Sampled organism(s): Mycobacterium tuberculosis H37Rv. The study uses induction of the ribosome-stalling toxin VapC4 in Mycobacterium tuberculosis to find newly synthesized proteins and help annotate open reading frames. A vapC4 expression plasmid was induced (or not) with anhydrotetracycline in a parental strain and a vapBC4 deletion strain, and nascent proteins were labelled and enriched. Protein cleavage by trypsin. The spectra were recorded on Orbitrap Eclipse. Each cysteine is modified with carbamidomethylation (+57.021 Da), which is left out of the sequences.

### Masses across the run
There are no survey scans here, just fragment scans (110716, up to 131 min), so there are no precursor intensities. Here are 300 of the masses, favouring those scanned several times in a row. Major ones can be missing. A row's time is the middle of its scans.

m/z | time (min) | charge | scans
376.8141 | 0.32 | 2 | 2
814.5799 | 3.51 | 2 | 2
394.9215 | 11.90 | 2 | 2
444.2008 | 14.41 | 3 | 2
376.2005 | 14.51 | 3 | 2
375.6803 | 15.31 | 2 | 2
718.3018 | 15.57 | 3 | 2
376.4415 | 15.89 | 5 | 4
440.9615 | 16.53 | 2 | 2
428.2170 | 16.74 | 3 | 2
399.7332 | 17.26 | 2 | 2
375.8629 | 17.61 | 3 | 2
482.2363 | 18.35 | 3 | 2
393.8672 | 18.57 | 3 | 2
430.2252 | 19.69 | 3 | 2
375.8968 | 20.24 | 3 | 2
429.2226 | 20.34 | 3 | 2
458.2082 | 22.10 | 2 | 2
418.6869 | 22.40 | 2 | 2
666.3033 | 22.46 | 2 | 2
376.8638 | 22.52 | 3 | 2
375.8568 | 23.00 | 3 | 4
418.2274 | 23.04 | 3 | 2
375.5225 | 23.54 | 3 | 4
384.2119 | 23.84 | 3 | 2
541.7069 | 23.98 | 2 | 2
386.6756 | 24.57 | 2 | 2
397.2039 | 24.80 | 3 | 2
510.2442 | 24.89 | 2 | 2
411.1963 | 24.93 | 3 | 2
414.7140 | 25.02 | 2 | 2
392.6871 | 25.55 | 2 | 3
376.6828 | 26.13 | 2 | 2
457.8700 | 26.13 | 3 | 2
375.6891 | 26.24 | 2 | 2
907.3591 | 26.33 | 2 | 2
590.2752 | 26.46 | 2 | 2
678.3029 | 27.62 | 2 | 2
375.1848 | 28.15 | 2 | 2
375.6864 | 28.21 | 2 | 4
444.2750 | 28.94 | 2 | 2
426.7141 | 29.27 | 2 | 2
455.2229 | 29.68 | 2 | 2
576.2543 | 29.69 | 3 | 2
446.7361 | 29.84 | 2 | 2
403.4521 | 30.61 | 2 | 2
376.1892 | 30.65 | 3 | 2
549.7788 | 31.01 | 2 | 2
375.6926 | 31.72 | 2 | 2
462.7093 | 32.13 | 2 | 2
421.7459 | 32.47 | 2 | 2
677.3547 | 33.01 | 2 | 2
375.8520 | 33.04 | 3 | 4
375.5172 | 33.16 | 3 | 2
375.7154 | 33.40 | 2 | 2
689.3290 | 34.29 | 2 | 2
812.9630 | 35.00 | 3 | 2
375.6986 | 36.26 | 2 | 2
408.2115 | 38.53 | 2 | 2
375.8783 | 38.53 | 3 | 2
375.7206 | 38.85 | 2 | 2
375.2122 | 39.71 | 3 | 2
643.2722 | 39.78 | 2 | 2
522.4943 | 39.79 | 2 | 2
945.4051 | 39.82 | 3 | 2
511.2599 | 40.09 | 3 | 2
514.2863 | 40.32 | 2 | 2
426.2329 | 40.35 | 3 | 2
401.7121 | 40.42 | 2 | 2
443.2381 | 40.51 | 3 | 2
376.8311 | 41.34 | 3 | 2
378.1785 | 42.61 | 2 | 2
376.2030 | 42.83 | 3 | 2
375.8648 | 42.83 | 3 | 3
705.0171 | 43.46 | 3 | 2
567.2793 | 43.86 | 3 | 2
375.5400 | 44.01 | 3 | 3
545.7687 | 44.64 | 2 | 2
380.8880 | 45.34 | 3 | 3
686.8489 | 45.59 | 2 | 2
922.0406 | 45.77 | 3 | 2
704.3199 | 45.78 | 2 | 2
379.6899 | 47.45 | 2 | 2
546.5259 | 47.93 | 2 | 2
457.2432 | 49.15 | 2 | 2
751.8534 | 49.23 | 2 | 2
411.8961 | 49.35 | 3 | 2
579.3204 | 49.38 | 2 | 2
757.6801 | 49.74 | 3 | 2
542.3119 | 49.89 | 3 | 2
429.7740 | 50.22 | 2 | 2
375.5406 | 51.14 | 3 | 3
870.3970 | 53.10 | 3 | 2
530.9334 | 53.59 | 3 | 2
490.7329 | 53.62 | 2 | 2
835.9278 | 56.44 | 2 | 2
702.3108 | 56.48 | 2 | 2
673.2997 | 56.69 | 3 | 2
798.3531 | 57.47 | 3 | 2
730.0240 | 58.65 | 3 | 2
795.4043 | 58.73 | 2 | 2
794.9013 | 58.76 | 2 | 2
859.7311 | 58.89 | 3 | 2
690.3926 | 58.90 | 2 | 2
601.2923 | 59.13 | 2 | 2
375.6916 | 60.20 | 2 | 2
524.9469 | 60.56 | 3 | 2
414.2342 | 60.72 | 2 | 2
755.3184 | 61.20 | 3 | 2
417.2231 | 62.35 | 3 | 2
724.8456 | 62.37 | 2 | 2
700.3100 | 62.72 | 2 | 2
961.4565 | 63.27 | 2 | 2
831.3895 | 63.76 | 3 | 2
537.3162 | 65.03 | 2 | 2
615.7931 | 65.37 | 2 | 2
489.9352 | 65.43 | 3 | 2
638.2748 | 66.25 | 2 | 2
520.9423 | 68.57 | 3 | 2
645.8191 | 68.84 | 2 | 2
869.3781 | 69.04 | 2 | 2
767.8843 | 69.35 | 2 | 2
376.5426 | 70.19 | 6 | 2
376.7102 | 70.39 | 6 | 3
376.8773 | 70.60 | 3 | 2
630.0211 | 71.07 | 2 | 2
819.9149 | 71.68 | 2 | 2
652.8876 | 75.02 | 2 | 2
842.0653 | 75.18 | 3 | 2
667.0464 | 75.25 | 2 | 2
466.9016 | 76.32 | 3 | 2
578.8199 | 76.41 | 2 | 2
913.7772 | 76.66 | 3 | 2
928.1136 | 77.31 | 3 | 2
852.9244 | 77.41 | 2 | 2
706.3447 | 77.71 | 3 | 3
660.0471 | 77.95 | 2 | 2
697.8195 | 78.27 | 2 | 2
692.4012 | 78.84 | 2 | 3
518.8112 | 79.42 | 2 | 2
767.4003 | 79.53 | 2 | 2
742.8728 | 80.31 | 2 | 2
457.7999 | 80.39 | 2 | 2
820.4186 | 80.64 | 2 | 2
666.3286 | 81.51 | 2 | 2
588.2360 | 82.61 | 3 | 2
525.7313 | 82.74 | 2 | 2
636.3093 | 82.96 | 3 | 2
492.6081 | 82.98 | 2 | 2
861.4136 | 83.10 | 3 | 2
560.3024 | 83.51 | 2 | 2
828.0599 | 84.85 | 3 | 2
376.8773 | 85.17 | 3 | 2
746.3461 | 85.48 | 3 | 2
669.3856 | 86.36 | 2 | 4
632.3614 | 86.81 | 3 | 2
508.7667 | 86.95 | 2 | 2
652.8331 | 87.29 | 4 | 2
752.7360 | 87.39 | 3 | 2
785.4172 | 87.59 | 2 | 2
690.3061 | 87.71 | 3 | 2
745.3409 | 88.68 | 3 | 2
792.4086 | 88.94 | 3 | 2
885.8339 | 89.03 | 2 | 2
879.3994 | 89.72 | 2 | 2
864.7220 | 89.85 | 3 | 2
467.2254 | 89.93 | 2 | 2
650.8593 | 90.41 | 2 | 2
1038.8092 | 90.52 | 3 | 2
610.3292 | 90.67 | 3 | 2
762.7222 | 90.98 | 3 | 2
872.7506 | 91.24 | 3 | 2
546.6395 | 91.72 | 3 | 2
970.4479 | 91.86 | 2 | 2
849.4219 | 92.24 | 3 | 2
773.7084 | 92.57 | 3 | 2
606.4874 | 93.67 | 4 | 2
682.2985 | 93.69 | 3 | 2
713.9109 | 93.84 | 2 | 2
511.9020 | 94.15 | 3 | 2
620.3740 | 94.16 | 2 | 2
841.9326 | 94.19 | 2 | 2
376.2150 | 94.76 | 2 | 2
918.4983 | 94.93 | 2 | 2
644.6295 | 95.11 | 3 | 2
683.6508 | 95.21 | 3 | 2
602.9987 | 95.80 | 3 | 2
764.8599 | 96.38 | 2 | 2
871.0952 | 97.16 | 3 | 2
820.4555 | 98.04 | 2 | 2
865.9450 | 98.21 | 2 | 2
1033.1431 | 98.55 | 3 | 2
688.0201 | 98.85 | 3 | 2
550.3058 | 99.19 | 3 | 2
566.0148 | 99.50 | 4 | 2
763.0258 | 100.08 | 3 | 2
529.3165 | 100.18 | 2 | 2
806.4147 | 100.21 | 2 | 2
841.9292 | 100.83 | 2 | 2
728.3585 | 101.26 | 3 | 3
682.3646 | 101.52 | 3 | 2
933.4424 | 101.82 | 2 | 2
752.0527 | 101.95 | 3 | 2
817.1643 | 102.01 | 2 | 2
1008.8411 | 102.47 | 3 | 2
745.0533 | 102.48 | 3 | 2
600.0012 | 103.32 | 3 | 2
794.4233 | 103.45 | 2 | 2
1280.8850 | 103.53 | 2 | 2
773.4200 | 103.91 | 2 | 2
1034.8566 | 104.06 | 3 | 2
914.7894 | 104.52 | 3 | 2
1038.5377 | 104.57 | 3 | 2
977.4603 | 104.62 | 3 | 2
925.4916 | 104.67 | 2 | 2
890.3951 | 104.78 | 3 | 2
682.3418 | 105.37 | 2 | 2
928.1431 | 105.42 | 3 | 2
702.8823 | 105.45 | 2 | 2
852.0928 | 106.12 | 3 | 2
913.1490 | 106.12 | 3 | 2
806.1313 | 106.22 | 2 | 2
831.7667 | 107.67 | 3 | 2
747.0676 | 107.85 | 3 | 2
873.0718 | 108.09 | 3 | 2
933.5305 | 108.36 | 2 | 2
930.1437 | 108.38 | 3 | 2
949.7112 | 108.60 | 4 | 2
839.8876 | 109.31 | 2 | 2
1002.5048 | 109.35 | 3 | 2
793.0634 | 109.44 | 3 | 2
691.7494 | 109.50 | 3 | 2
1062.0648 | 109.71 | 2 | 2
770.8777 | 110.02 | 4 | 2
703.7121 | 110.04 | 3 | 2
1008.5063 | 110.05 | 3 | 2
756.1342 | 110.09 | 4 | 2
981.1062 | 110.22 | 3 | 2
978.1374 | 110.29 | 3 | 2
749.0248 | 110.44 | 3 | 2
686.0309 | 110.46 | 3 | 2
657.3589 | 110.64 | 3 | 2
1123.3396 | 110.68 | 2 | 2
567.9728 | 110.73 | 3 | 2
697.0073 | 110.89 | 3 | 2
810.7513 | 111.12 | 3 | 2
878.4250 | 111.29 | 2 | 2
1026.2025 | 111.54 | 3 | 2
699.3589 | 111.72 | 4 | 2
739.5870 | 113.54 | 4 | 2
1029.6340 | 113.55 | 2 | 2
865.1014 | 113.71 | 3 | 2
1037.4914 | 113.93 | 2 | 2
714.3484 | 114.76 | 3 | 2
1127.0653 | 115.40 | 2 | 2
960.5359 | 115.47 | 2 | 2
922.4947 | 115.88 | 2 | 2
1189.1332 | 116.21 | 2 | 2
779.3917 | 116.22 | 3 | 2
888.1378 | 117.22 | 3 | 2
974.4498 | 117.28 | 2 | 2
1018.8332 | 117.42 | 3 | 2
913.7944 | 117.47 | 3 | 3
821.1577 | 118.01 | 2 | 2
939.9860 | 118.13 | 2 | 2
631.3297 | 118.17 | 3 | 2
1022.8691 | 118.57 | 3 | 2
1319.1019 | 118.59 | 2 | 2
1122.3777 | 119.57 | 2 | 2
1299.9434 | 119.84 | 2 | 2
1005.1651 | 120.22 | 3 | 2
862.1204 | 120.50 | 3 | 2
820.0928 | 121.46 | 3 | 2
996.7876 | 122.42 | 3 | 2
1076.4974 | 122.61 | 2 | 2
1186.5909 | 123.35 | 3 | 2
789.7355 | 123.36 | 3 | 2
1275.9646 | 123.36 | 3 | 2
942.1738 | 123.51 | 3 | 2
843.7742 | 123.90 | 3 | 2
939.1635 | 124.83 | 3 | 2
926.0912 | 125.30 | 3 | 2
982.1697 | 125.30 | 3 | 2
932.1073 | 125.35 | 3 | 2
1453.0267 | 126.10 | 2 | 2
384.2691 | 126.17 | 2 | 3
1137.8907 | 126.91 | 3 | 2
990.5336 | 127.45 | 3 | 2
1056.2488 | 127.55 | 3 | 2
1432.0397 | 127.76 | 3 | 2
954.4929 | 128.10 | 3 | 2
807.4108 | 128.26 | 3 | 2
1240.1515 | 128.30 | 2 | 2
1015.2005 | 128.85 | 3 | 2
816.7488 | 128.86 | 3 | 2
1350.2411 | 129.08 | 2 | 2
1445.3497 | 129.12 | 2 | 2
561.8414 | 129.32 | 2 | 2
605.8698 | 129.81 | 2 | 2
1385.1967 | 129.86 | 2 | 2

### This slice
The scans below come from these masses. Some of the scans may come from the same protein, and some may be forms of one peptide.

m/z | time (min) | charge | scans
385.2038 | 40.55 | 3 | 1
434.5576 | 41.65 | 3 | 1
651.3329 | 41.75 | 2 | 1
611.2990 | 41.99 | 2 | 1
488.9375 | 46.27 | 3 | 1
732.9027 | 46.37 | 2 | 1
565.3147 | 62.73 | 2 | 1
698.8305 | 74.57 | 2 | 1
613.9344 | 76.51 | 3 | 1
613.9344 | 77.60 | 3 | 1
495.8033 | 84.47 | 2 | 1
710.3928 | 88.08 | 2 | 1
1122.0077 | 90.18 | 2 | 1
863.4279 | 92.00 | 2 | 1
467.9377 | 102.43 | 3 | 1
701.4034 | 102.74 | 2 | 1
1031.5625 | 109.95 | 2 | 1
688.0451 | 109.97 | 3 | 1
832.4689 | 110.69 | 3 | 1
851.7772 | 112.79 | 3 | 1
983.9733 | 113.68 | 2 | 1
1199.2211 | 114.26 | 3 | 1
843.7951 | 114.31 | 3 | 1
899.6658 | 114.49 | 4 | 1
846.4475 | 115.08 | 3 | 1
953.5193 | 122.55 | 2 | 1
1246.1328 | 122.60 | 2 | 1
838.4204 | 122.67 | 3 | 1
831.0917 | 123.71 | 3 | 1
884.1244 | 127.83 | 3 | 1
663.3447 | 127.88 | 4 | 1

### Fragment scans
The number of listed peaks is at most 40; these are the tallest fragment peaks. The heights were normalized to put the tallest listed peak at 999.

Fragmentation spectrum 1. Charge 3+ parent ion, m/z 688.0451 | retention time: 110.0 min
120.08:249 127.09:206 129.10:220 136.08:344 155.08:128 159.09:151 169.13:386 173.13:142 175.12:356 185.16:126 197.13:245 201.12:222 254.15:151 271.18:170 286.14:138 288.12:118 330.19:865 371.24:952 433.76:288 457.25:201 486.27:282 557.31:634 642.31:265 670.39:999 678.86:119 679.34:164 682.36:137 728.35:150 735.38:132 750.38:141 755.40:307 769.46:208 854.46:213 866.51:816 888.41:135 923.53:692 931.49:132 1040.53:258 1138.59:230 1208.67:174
Likeliest peptide: AAGVDLDIVADVGPVIADPVR [near certain, 99%]
What each peak is:
670.39 → y6
371.24 → y3
866.51 → y8
923.53 → y9
557.31 → y5
169.13 → internal-PV-CO
175.12 → y1
755.40 → b8
433.76 → y8^2
486.27 → y4
642.31 → b7
1040.53 → b11
197.13 → internal-PV
854.46 → b9
769.46 → y7
127.09 → internal-GP-CO
1208.67 → y12
254.15 → internal-VGP
286.14 → internal-VAD
155.08 → internal-GP

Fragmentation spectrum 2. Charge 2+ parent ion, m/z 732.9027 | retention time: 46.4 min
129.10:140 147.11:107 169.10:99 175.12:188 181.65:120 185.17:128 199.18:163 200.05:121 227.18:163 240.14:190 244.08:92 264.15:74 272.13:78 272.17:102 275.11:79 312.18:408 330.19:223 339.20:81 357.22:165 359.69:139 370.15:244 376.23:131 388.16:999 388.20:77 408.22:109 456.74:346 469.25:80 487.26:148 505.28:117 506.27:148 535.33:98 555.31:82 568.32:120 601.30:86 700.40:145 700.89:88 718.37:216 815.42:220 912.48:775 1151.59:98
Likeliest peptide: VITPAAPPPPPDHR [very likely, 90%]
What each peak is:
912.48 → y8
312.18 → y2
456.74 → y8^2
815.42 → y7
718.37 → y6
240.14 → internal-PAA
175.12 → y1
185.17 → a2
408.22 → y7^2
1151.59 → y11
535.33 → b6-H2O

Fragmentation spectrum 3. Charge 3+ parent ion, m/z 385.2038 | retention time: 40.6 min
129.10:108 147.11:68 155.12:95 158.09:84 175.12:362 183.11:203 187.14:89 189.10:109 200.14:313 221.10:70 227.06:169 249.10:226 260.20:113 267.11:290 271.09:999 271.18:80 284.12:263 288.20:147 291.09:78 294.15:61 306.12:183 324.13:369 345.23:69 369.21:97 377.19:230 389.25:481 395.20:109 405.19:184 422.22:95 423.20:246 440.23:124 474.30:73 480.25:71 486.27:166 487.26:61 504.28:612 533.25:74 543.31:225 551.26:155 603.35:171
Likeliest peptide: EHGVQVDTLR [near certain, 99%]
What each peak is:
504.28 → y4
389.25 → y3
324.13 → b3
175.12 → y1
267.11 → b2
423.20 → b4
249.10 → b2-H2O
405.19 → b4-H2O
306.12 → b3-H2O
603.35 → y5
486.27 → y4-H2O
551.26 → b5
288.20 → y2
395.20 → a4
422.22 → internal-HGVQ
158.09 → y1-NH3
271.18 → y2-NH3
533.25 → b5-H2O

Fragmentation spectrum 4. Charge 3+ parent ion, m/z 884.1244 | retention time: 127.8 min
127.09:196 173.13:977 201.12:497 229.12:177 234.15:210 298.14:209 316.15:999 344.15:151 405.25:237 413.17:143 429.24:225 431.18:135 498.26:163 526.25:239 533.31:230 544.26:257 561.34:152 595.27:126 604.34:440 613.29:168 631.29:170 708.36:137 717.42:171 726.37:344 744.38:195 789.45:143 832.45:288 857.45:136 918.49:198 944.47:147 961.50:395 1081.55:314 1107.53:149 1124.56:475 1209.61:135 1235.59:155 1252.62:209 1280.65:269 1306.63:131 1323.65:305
Likeliest peptide: CLDLGSIIAEVRAQYEEIAQ[Deamidated]RSK [toss-up, 50%]; CLDLGSIIAEVRAQYEEIAQR[Deamidated]SK [long shot, 30%]; another sequence or form [long shot, 20%]
Positional isomers that this scan does not fully resolve.
What each peak is for the first candidate:
1124.56 → y9
961.50 → y8
1323.65 → y11
832.45 → y7
234.15 → y2
1252.62 → y10
1235.59 → y10-NH3
1107.53 → y9-NH3
944.47 → y8-NH3
1306.63 → y11-NH3

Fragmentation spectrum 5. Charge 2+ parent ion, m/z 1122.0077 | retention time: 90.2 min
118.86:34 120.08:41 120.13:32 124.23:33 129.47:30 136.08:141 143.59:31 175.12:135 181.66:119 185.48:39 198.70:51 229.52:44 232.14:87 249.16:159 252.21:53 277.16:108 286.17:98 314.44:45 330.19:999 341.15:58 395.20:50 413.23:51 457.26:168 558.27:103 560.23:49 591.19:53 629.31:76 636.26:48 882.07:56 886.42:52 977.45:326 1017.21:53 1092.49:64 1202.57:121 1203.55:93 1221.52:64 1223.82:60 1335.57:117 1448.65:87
Likeliest peptide: LYACSSLLNEDGQYAYYGR [near certain, 99%]
What each peak is:
977.45 → y8
249.16 → a2
136.08 → imm Y
175.12 → y1
1335.57 → y11
277.16 → b2
558.27 → y4
232.14 → y2
1448.65 → y12
629.31 → y5
1092.49 → y9
1221.52 → y10
395.20 → y3

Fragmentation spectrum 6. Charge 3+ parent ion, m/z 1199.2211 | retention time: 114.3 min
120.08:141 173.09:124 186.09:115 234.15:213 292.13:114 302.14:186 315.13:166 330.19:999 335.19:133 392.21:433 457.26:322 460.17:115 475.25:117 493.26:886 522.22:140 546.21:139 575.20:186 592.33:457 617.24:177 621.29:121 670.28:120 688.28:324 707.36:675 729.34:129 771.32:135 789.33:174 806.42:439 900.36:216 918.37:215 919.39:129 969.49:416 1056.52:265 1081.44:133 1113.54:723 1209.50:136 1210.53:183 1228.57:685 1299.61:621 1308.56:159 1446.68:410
Likeliest peptide: LDDSDAATEYQVGQELTAEIFADGSYVDVTGTSK [near certain, 99%]
What each peak is:
493.26 → y5
1113.54 → y11
1228.57 → y12
707.36 → y7
1299.61 → y13
592.33 → y6
806.42 → y8
392.21 → y4
969.49 → y9
1446.68 → y14
688.28 → b7
1056.52 → y10
900.36 → b9-H2O
918.37 → b9
234.15 → y2
302.14 → internal-ATE
617.24 → b6
789.33 → b8
315.13 → internal-GQE
1308.56 → b12
120.08 → imm F
522.22 → internal-TEYQ
546.21 → b5
1209.50 → b11
771.32 → b8-H2O
1081.44 → b10
335.19 → y3
173.09 → internal-AT
670.28 → b7-H2O
475.25 → y5-H2O
186.09 → internal-GQ
292.13 → internal-YQ

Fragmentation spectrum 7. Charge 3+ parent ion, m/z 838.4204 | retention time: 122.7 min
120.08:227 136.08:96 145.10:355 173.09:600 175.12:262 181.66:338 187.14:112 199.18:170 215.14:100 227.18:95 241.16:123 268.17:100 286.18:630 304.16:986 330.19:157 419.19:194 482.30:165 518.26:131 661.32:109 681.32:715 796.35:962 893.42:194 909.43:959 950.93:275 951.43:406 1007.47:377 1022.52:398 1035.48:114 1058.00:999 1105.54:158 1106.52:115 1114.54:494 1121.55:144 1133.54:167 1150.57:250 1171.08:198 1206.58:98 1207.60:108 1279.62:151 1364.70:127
Likeliest peptide: TALLTIDQDQLEQLLDYVDER, carrying a sodium ion in place of a proton (+21.982 Da) at an undetermined site [very likely, 90%]
What each peak is:
1058.00 → y17^2
304.16 → y2
796.35 → y6
909.43 → y7
681.32 → y5
286.18 → b3
173.09 → b2
1114.54 → y18^2
951.43 → y15^2 M+1
1022.52 → y8
1007.47 → y16^2
145.10 → a2
950.93 → y15^2
175.12 → y1
1150.57 → y9
1171.08 → y19^2
893.42 → y14^2
419.19 → y3
199.18 → internal-LL-CO
1133.54 → y9-NH3
482.30 → b5-H2O
1105.54 → y18-H2O^2
1279.62 → y10
1121.55 → b10
518.26 → y4
187.14 → internal-LT-CO
268.17 → b3-H2O
215.14 → internal-LT
136.08 → imm Y
227.18 → internal-LL

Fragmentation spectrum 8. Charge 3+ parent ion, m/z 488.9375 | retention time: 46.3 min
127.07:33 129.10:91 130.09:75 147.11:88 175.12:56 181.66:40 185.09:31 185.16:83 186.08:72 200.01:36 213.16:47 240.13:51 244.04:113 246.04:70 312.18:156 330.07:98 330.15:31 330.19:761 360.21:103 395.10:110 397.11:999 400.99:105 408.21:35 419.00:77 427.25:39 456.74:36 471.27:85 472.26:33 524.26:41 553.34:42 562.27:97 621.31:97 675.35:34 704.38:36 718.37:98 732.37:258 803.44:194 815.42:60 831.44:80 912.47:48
The same neutral mass as scan 2, in a different charge state and at about the same time. The peaks in common include that scan's y1, y2, y6, y7, y7^2, y8 and y8^2.
Likeliest peptide: VITPAAPPPPPDHR [near certain, 99%]
What each peak is:
312.18 → y2
718.37 → y6
621.31 → y5
185.16 → a2
815.42 → y7
175.12 → y1
912.47 → y8
213.16 → b2
553.34 → b6
524.26 → y4
456.74 → y8^2
408.21 → y7^2

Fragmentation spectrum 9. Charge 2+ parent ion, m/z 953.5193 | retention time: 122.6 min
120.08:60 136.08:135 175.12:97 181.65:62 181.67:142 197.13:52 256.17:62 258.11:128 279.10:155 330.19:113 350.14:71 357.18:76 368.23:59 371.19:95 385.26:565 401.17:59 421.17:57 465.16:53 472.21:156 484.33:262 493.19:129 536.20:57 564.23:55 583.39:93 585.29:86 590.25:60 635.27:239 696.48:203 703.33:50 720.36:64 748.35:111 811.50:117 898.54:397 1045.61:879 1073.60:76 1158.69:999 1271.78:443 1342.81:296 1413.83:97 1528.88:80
Likeliest peptide: YDVDAAILFSDIVVPLR [near certain, 99%]
What each peak is:
1158.69 → y10
1045.61 → y9
385.26 → y3
1271.78 → y11
898.54 → y8
1342.81 → y12
484.33 → y4
635.27 → b6
696.48 → y6
279.10 → b2
136.08 → imm Y
493.19 → b4
258.11 → internal-DAA
811.50 → y7
748.35 → b7
175.12 → y1
371.19 → internal-DAAI
583.39 → y5
1528.88 → y14
357.18 → internal-VDAA
350.14 → internal-FSD
720.36 → a7
256.17 → internal-AAI
120.08 → imm F
368.23 → y3-NH3
401.17 → internal-DVDA
564.23 → b5
197.13 → internal-VP

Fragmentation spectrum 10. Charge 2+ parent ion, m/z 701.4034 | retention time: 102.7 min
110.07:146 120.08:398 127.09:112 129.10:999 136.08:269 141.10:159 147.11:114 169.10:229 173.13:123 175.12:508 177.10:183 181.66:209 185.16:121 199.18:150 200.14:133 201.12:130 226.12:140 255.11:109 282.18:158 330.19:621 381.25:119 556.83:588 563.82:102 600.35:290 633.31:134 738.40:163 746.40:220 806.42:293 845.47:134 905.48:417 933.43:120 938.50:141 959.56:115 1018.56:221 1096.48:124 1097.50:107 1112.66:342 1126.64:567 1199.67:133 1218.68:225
Likeliest peptide: FKPALVLEDIEK [very likely, 90%]
What each peak is:
129.10 → y1-H2O
1126.64 → b10
120.08 → imm F
746.40 → y6
633.31 → y5
845.47 → y7
147.11 → y1
563.82 → b10^2

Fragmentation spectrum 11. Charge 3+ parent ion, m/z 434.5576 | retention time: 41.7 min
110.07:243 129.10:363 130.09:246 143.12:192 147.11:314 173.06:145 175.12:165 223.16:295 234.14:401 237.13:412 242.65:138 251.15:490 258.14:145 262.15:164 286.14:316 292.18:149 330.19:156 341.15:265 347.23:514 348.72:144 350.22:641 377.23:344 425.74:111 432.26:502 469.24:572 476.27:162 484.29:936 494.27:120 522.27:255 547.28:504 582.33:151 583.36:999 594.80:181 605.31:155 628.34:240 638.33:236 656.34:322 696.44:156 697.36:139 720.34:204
Likeliest peptide: KPGADLDEDTIK [very likely, 90%]
What each peak is:
469.24 → b5
129.10 → y1-H2O
147.11 → y1
130.09 → y1-NH3
720.34 → y6
476.27 → y4
605.31 → y5
582.33 → b6
697.36 → b7
Probable second peptide in the scan: DGLVHISK, charge 2, m/z 434.75; its peaks: b2 173.06, y2 234.14, b3 286.14, y3 347.23, y4 484.29, b5 522.27, y5 583.36, y6 696.44

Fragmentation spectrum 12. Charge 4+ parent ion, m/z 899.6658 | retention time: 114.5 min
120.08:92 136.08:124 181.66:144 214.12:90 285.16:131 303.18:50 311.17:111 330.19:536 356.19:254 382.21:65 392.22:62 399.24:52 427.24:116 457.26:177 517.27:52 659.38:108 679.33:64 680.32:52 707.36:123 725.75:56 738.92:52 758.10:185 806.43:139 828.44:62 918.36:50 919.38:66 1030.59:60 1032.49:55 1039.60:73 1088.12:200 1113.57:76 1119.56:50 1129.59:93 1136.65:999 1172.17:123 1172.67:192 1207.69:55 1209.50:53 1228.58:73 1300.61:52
Same neutral mass as scan 6, in a different charge state and at about the same time. The peaks in common include scan 6's b9, b11, y4, y7, y8 and y12.
Likeliest peptide: LDDSDAATEYQVGQELTAEIFADGSYVDVTGTSK [toss-up, 60%]; another sequence or form [toss-up, 40%]
What each peak is:
806.43 → y8
136.08 → imm Y
707.36 → y7
120.08 → imm F
1228.58 → y12
392.22 → y4
1209.50 → b11
918.36 → b9

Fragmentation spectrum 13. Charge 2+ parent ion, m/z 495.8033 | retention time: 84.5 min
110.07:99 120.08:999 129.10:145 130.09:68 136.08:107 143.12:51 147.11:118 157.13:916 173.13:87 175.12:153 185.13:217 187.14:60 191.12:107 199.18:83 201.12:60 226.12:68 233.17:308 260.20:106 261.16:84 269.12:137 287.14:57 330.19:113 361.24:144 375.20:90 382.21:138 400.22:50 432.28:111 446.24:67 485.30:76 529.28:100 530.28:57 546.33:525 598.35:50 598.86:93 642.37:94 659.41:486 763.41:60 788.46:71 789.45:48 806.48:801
Likeliest peptide: ALFINATLK [near certain, 99%]
What each peak is:
120.08 → imm F
157.13 → a2
806.48 → y7
546.33 → y5
659.41 → y6
233.17 → internal-LF-CO
185.13 → b2
129.10 → y1-H2O
361.24 → y3
269.12 → internal-NAT-H2O
147.11 → y1
432.28 → y4
260.20 → y2
375.20 → internal-FIN
261.16 → internal-LF
788.46 → y7-H2O
130.09 → y1-NH3
446.24 → internal-FINA
287.14 → internal-NAT
400.22 → internal-INAT
789.45 → y7-NH3

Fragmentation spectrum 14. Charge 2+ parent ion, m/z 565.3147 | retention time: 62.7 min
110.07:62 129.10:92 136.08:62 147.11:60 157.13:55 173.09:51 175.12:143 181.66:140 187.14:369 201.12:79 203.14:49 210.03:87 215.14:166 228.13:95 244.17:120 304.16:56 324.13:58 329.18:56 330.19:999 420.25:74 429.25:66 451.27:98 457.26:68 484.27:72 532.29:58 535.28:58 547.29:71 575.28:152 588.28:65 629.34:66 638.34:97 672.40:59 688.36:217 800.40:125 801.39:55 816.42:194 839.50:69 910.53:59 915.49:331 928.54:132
Likeliest peptide: TIVQLAAEER [near certain, 99%]
What each peak is:
187.14 → a2
915.49 → y8
688.36 → y6
816.42 → y7
215.14 → b2
575.28 → y5
175.12 → y1
304.16 → y2

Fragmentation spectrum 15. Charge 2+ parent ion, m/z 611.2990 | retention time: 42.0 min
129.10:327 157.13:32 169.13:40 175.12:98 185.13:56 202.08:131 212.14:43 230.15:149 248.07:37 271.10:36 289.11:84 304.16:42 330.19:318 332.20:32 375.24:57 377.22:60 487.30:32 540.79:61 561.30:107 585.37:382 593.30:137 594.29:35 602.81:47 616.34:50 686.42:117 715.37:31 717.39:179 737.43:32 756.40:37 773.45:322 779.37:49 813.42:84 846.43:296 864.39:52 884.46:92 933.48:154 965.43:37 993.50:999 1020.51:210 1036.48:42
Likeliest peptide: SNSCSTPITVR [near certain, 99%]
What each peak is:
585.37 → y5
773.45 → y7
1020.51 → y9
933.48 → y8
202.08 → b2
686.42 → y6
175.12 → y1
289.11 → b3
375.24 → y3
271.10 → b3-H2O
Probable second peptide in the scan: TKFETEQALR, charge 2, m/z 611.83; its peaks: b2 230.15, b3 377.22, y4 487.30, y5 616.34, y6 717.39, y7 846.43, y8 993.50

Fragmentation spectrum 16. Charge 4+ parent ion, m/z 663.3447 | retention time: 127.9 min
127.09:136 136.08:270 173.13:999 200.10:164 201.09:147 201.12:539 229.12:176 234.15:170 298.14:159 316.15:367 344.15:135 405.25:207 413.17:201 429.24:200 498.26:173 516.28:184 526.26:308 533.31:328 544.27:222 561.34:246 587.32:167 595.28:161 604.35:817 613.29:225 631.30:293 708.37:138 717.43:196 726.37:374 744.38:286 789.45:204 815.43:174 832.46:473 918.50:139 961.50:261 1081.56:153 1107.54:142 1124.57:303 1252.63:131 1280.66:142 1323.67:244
Likeliest peptide: CLDLGSIIAEVRAQYEEIAQ[Deamidated]RSK [toss-up, 55%]; CLDLGSIIAEVRAQYEEIAQR[Deamidated]SK [long shot, 20%]; another sequence or form [long shot, 25%]
Positional isomers that this scan does not fully resolve.
What each peak is for the first candidate:
832.46 → y7
1124.57 → y9
136.08 → imm Y
961.50 → y8
1323.67 → y11
815.43 → y7-NH3
234.15 → y2
1107.54 → y9-NH3
1252.63 → y10

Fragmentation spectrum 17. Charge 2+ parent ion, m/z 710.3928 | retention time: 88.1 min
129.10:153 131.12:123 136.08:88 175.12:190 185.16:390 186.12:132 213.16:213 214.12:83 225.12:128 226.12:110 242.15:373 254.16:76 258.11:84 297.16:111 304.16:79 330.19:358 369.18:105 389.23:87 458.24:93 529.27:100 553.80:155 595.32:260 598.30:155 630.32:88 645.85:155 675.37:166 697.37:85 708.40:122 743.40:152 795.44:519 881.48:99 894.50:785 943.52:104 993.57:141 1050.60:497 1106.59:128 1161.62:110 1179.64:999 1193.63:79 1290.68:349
Likeliest peptide: KPSRVPVWFM[Oxidation]R selected as M+1 [toss-up, 60%]; another sequence or form [toss-up, 40%]
What each peak is:
1290.68 → y10
175.12 → y1
553.80 → y8^2
645.85 → y10^2
1106.59 → y8
369.18 → y5-NH3^2
1193.63 → y9

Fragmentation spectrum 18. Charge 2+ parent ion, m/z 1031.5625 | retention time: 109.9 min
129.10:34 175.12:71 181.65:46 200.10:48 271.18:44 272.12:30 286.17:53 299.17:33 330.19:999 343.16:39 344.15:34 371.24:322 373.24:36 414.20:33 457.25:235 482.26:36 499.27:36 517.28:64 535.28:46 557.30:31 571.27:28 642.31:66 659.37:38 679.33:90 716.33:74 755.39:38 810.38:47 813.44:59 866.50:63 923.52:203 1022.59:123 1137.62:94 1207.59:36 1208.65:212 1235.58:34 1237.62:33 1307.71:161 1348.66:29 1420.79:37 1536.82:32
Same neutral mass as scan 1, at another charge and at about the same time. Shared peaks include that scan's b7, b8, y1, y3, y5, y8, y9 and y12.
Likeliest peptide: AAGVDLDIVADVGPVIADPVR [near certain, 99%]
What each peak is:
371.24 → y3
1208.65 → y12
923.52 → y9
1307.71 → y13
1022.59 → y10
1137.62 → y11
175.12 → y1
642.31 → b7
866.50 → y8
200.10 → b3
271.18 → a4
343.16 → internal-AGVD
755.39 → b8
1420.79 → y14
344.15 → internal-DLD
414.20 → b5
299.17 → b4
557.30 → y5
272.12 → internal-GVD

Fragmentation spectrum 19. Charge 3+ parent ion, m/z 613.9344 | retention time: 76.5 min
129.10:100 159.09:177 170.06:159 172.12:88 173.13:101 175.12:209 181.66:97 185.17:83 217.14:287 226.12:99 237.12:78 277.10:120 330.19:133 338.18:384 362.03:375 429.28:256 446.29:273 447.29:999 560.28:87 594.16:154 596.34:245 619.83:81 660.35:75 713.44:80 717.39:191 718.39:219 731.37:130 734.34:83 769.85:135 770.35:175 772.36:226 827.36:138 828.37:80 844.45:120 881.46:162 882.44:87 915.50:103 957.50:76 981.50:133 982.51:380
Likeliest peptide: WDAGCRPDFANPDYR [very likely, 90%]
What each peak is:
338.18 → y2
175.12 → y1
159.09 → imm W
770.35 → y13^2 M+1
827.36 → y14^2
769.85 → y13^2

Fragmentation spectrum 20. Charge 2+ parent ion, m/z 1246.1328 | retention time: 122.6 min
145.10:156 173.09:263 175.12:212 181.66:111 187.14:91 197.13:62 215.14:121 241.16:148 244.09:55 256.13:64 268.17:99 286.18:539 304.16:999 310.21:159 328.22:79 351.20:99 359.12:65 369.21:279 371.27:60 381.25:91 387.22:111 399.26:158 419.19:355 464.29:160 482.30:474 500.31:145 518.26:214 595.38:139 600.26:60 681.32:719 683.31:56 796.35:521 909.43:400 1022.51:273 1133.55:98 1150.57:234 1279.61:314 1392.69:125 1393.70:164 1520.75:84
Compared with scan 7, this peptide measures about 21.99 Da lighter. Shared peaks include scan 7's y3, y4, y5, y6, y7, y8, y9 and y10.
Likeliest peptide: TALLTIDQDQLEQLLDYVDER [near certain, 99%]
What each peak is:
304.16 → y2
681.32 → y5
286.18 → b3
796.35 → y6
482.30 → b5-H2O
909.43 → y7
419.19 → y3
1279.61 → y10
1022.51 → y8
173.09 → b2
1150.57 → y9
518.26 → y4
175.12 → y1
1393.70 → y11 M+1
310.21 → internal-LLT-H2O
399.26 → b4
145.10 → a2
500.31 → b5
595.38 → b6-H2O
1392.69 → y11
215.14 → internal-LT
268.17 → b3-H2O
1133.55 → y9-NH3
187.14 → internal-LT-CO
381.25 → b4-H2O
328.22 → internal-LLT
359.12 → internal-DQD
197.13 → internal-LT-H2O
371.27 → a4
244.09 → internal-DQ

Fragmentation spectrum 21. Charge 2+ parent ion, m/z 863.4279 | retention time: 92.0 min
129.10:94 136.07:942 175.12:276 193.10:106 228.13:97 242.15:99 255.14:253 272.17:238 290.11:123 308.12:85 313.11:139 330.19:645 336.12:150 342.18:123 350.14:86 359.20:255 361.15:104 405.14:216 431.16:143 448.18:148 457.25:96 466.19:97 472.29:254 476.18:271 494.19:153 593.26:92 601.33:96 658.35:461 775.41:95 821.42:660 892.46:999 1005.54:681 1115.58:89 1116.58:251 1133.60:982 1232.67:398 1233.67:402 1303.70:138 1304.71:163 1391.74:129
Likeliest peptide: DGYSAVQLAYGEISPR [near certain, 99%]
What each peak is:
892.46 → y8
1133.60 → y10
136.07 → imm Y
1005.54 → y9
821.42 → y7
658.35 → y6
1233.67 → y11 M+1
1232.67 → y11
175.12 → y1
476.18 → b5-H2O
359.20 → y3
472.29 → y4
255.14 → y2-NH3
1116.58 → y10-NH3
272.17 → y2
405.14 → b4-H2O
1304.71 → y12 M+1
494.19 → b5
336.12 → b3
1303.70 → y12
342.18 → y3-NH3
242.15 → internal-QL
466.19 → a5
228.13 → internal-VQ
601.33 → y5
593.26 → b6
1115.58 → y10-H2O
350.14 → internal-YGE
308.12 → a3

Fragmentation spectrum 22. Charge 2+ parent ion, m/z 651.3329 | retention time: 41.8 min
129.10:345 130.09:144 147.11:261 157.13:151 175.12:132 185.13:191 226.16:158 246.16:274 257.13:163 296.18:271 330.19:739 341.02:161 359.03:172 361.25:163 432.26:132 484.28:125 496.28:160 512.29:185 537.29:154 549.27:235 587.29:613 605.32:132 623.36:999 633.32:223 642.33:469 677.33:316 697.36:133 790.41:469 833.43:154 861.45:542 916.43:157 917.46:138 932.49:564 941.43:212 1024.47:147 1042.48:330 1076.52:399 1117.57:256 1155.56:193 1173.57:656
Same neutral mass as scan 11, at another charge and at about the same time. Recurring here: that scan's b7, y1 and y5.
Likeliest peptide: KPGADLDEDTIK [near certain, 99%]
What each peak is:
1173.57 → y11
587.29 → y11^2
642.33 → p-H2O^2
1076.52 → y10
129.10 → y1-H2O
1042.48 → b10
147.11 → y1
941.43 → b9
1155.56 → b11
361.25 → y3
226.16 → b2
833.43 → y7
1024.47 → b10-H2O
130.09 → y1-NH3
697.36 → b7
605.32 → y5
Probable second peptide in the scan: LAGQAALQTSDAR, charge 2, m/z 651.34; its peaks: y1 175.12, b2 185.13, y2 246.16, b6 512.29, y5 549.27, y6 677.33, y7 790.41, y8 861.45, y9 932.49, y11 1117.57

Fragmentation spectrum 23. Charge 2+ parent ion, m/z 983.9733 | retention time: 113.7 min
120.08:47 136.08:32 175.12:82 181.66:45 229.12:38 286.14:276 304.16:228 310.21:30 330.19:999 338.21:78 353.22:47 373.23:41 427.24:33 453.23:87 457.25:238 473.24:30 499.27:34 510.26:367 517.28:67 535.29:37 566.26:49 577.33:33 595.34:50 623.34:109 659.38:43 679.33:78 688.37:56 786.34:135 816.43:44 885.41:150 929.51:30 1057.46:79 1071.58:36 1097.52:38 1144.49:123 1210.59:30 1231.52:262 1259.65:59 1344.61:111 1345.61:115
Likeliest peptide: [Gln->pyro-Glu]-QIIDGLLSSGDVGYFDER [near certain, 99%]
What each peak is:
510.26 → b5
286.14 → internal-IDG
1231.52 → y11
304.16 → y2
885.41 → y7
786.34 → y6
1144.49 → y10
1345.61 → y12 M+1
1344.61 → y12
623.34 → b6
453.23 → b4
175.12 → y1
1057.46 → y9
338.21 → b3
595.34 → a6
566.26 → y4
120.08 → imm F
229.12 → internal-ID
136.08 → imm Y
310.21 → a3

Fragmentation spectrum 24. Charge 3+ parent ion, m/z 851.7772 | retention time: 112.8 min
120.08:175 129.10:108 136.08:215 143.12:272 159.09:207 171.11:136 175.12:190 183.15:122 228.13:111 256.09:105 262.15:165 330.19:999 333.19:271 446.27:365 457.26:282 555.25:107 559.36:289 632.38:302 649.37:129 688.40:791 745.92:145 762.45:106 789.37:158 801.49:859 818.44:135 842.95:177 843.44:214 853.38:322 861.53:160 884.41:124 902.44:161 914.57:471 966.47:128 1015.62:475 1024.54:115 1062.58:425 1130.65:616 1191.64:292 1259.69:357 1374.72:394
Likeliest peptide: VLDAHILVLCGPIWLGDNSSVM[Oxidation]K [very likely, 90%]
What each peak is:
853.38 → y8
1191.64 → b11
159.09 → imm W
861.53 → b8
649.37 → b6
966.47 → y9
129.10 → y1-H2O
762.45 → b7

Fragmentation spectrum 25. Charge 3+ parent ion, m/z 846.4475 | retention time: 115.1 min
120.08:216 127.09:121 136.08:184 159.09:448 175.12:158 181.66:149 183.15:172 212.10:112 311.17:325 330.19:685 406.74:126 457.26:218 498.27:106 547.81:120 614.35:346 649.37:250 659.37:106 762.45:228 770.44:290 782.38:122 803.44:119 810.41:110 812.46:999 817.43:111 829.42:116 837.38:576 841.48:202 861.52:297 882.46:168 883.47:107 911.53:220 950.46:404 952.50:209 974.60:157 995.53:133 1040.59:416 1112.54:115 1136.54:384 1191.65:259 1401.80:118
Compared with scan 24, this peptide measures about 15.99 Da lighter. Shared peaks include scan 24's b6, b7, b8 and b11. Shifted by that mass: that scan's y8 to 837.38, y9 to 950.46.
Likeliest peptide: VLDAHILVLCGPIWLGDNSSVMK [very likely, 90%]
What each peak is:
837.38 → y8
159.09 → imm W
950.46 → y9
1136.54 → y10
861.52 → b8
1191.65 → b11
649.37 → b6
762.45 → b7
974.60 → b9
1401.80 → b13

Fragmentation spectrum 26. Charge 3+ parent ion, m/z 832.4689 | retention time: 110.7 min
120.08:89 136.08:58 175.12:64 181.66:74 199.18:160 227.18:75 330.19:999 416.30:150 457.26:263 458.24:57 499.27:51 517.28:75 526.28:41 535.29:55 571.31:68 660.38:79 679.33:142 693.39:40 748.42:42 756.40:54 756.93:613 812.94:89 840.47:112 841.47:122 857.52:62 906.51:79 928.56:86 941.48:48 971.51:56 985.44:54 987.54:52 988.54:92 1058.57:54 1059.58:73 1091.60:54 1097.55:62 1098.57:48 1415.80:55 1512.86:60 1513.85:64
Likeliest peptide: IIESGAIGLEPPLNYAALAADIRK [very likely, 90%]
What each peak is:
756.93 → y14^2
199.18 → a2
416.30 → y3
812.94 → y15-NH3^2
928.56 → y9
906.51 → y17^2
227.18 → b2
571.31 → b6
857.52 → y8
1512.86 → y14
136.08 → imm Y
1415.80 → y13
748.42 → y14-NH3^2

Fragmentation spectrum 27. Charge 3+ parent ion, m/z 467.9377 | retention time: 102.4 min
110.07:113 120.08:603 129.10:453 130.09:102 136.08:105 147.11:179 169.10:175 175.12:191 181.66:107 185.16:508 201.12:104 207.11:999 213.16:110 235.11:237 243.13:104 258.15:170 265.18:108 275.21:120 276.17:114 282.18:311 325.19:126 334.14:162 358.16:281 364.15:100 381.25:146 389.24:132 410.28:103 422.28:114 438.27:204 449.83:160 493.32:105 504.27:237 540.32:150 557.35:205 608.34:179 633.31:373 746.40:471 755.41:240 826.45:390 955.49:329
The same neutral mass as scan 10, at another charge and at about the same time. Recurring here: scan 10's y1, y5 and y6.
Likeliest peptide: FKPALVLEDIEK [near certain, 99%]
What each peak is:
120.08 → imm F
746.40 → y6
129.10 → y1-H2O
633.31 → y5
282.18 → internal-PAL
358.16 → internal-LED
504.27 → y4
557.35 → b5
147.11 → y1
258.15 → y2-H2O
540.32 → b5-NH3
381.25 → internal-PALV
389.24 → y3
410.28 → internal-KPAL
130.09 → y1-NH3
Probable second peptide in the scan: IVSFEAFDAFKK, charge 3, m/z 467.92; its peaks: b2 213.16, y2 275.21, y3 422.28, y4 493.32, y5 608.34, y6 755.41, y7 826.45, y8 955.49

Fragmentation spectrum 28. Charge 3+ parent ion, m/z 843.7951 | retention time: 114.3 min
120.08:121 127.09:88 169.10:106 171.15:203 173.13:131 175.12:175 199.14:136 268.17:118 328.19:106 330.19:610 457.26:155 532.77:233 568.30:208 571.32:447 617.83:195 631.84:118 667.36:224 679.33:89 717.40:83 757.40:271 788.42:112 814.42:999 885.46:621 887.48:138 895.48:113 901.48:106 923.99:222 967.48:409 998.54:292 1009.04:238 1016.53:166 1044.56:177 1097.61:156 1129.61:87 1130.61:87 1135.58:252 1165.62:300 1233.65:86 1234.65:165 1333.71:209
Likeliest peptide: VVPGTALQGNLDPAVVLAGWPAVER [very likely, 90%]
What each peak is:
814.42 → y7
885.46 → y8
571.32 → y5
1165.62 → b12
998.54 → y9
757.40 → y6
1333.71 → b14
171.15 → a2
175.12 → y1
1097.61 → y10
199.14 → b2
268.17 → internal-PAV
169.10 → internal-PA

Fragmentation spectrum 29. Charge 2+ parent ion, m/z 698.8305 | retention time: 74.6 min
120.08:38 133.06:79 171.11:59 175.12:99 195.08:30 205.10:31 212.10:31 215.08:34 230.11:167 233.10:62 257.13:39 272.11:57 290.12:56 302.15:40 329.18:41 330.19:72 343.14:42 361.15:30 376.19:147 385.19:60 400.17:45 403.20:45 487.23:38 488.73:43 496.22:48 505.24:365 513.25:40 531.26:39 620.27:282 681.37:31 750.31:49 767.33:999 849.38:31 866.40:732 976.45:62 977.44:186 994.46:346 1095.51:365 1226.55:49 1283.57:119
Likeliest peptide: LGMTQVFDESNR [near certain, 99%]
What each peak is:
767.33 → y6
866.40 → y7
1095.51 → y9
505.24 → y4
994.46 → y8
620.27 → y5
977.44 → y8-NH3
230.11 → internal-TQ
376.19 → y3
1283.57 → y11
175.12 → y1
233.10 → internal-MT
976.45 → y8-H2O
385.19 → b4-H2O
171.11 → b2
272.11 → internal-GMT-H2O
290.12 → internal-GMT
750.31 → y6-NH3
1226.55 → y10
403.20 → b4
488.73 → y8-H2O^2
343.14 → internal-MTQ-H2O
329.18 → internal-TQV
302.15 → b3
513.25 → b5-H2O
531.26 → b5
120.08 → imm F
487.23 → y4-H2O
215.08 → internal-MT-H2O
212.10 → internal-TQ-H2O
205.10 → internal-MT-CO
361.15 → internal-MTQ

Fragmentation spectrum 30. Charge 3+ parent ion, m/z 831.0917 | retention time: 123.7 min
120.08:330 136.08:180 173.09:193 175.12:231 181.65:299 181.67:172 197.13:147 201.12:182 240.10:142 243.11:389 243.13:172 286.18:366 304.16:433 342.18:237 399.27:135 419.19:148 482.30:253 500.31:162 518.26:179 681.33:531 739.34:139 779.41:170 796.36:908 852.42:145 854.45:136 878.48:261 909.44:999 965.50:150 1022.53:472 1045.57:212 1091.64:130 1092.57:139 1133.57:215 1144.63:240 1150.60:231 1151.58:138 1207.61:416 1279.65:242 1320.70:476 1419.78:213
Same neutral mass as scan 20, in a different charge state. The peaks in common include scan 20's y1, y2, y3, y4, y5, y6, y7 and y8.
Likeliest peptide: TALLTIDQDQLEQLLDYVDER [near certain, 99%]
What each peak is:
909.44 → y7
796.36 → y6
681.33 → y5
1022.53 → y8
304.16 → y2
286.18 → b3
482.30 → b5-H2O
1279.65 → y10
175.12 → y1
1150.60 → y9
1133.57 → y9-NH3
173.09 → b2
136.08 → imm Y
518.26 → y4
500.31 → b5
419.19 → y3
1151.58 → y19-NH3^2
399.27 → b4

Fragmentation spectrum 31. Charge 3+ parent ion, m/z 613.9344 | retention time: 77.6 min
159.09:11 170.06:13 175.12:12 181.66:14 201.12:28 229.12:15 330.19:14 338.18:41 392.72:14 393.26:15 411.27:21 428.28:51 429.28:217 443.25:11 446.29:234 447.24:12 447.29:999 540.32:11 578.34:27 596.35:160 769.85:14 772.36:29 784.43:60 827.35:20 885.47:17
Same precursor as scan 19. The peaks in common include that scan's y1, y2, y13^2 and y14^2.
Likeliest peptide: WDAGCRPDFANPDYR [very likely, 90%]
What each peak is:
338.18 → y2
827.35 → y14^2
769.85 → y13^2
175.12 → y1
159.09 → imm W

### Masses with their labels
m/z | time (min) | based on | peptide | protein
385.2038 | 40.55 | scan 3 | EHGVQVDTLR | Conserved protein (I6Y946)
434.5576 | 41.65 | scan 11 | KPGADLDEDTIK | fadD2
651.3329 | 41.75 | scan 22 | KPGADLDEDTIK | fadD2
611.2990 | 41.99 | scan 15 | SNSCSTPITVR | mycP2
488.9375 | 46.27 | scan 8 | VITPAAPPPPPDHR | mycP2
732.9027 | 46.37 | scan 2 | VITPAAPPPPPDHR | mycP2
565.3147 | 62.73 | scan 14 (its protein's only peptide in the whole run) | TIVQLAAEER | Probable conserved transmembrane protein (O33237) (rests on one peptide)
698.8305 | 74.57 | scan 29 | LGMTQVFDESNR | rplC
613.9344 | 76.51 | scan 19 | WDAGCRPDFANPDYR | Conserved protein (I6Y946)
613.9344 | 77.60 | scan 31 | WDAGCRPDFANPDYR | Conserved protein (I6Y946)
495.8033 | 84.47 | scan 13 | ALFINATLK | Conserved protein (I6Y946)
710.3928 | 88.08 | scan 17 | KPSRVPVWFM[Oxidation]R selected as M+1 (uncertain) | hemE, if the peptide is right
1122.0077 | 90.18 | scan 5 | LYACSSLLNEDGQYAYYGR | Conserved protein (I6Y946)
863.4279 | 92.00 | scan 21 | DGYSAVQLAYGEISPR | rplC
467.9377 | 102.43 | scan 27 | FKPALVLEDIEK | fadD2
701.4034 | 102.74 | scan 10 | FKPALVLEDIEK | fadD2
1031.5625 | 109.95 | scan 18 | AAGVDLDIVADVGPVIADPVR | hemE
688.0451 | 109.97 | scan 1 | AAGVDLDIVADVGPVIADPVR | hemE
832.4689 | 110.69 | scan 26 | IIESGAIGLEPPLNYAALAADIRK | fadD2
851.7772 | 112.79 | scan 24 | VLDAHILVLCGPIWLGDNSSVM[Oxidation]K | Conserved protein (I6Y946)
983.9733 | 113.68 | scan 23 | [Gln->pyro-Glu]-QIIDGLLSSGDVGYFDER | fadD2
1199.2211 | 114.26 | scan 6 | LDDSDAATEYQVGQELTAEIFADGSYVDVTGTSK | rplC
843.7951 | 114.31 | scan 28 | VVPGTALQGNLDPAVVLAGWPAVER | hemE
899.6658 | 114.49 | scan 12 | LDDSDAATEYQVGQELTAEIFADGSYVDVTGTSK (uncertain) | rplC, if the peptide is right
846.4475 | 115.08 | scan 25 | VLDAHILVLCGPIWLGDNSSVMK | Conserved protein (I6Y946)
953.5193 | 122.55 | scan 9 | YDVDAAILFSDIVVPLR | hemE
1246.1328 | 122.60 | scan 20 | TALLTIDQDQLEQLLDYVDER | Rv2271
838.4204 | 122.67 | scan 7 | TALLTIDQDQLEQLLDYVDER plus a sodium ion in place of a proton (+21.982 Da), site not determined | Rv2271
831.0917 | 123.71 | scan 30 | TALLTIDQDQLEQLLDYVDER | Rv2271
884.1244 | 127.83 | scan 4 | CLDLGSIIAEVRAQYEEIAQ[Deamidated]RSK (only a guess) | -
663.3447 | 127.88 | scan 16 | CLDLGSIIAEVRAQYEEIAQ[Deamidated]RSK (uncertain) | -

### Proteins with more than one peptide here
- Scans 1, 9, 18 and 28: 3 peptides of Uroporphyrinogen decarboxylase (hemE, P9WFE1). These scans cover residues 69-106 and 286-310 of its 357 residues. Scan 17 may belong here too.
- Scans 2, 8 and 15: 2 peptides of Mycosin-2 (mycP2, O05458). These scans cover residues 59-69 and 508-521 of its 550 residues.
- Scans 3, 5, 13, 19, 24, 25 and 31: 5 peptides of Conserved protein (Rv0925c, I6Y946). These scans cover residues 20-28, 49-58, 89-111, 117-135 and 231-245 of its 245 residues.
- Scans 6, 21 and 29: 3 peptides of Large ribosomal subunit protein uL3 (rplC, P9WH87). These scans cover residues 11-22, 45-60 and 86-119 of its 217 residues. Scan 12 may belong here too.
- Scans 10, 11, 22, 23, 26 and 27: 4 peptides of Long-chain-fatty-acid--CoA ligase FadD13 (fadD2, P95227). These scans cover residues 36-59, 294-305, 435-452 and 511-522 of its 560 residues.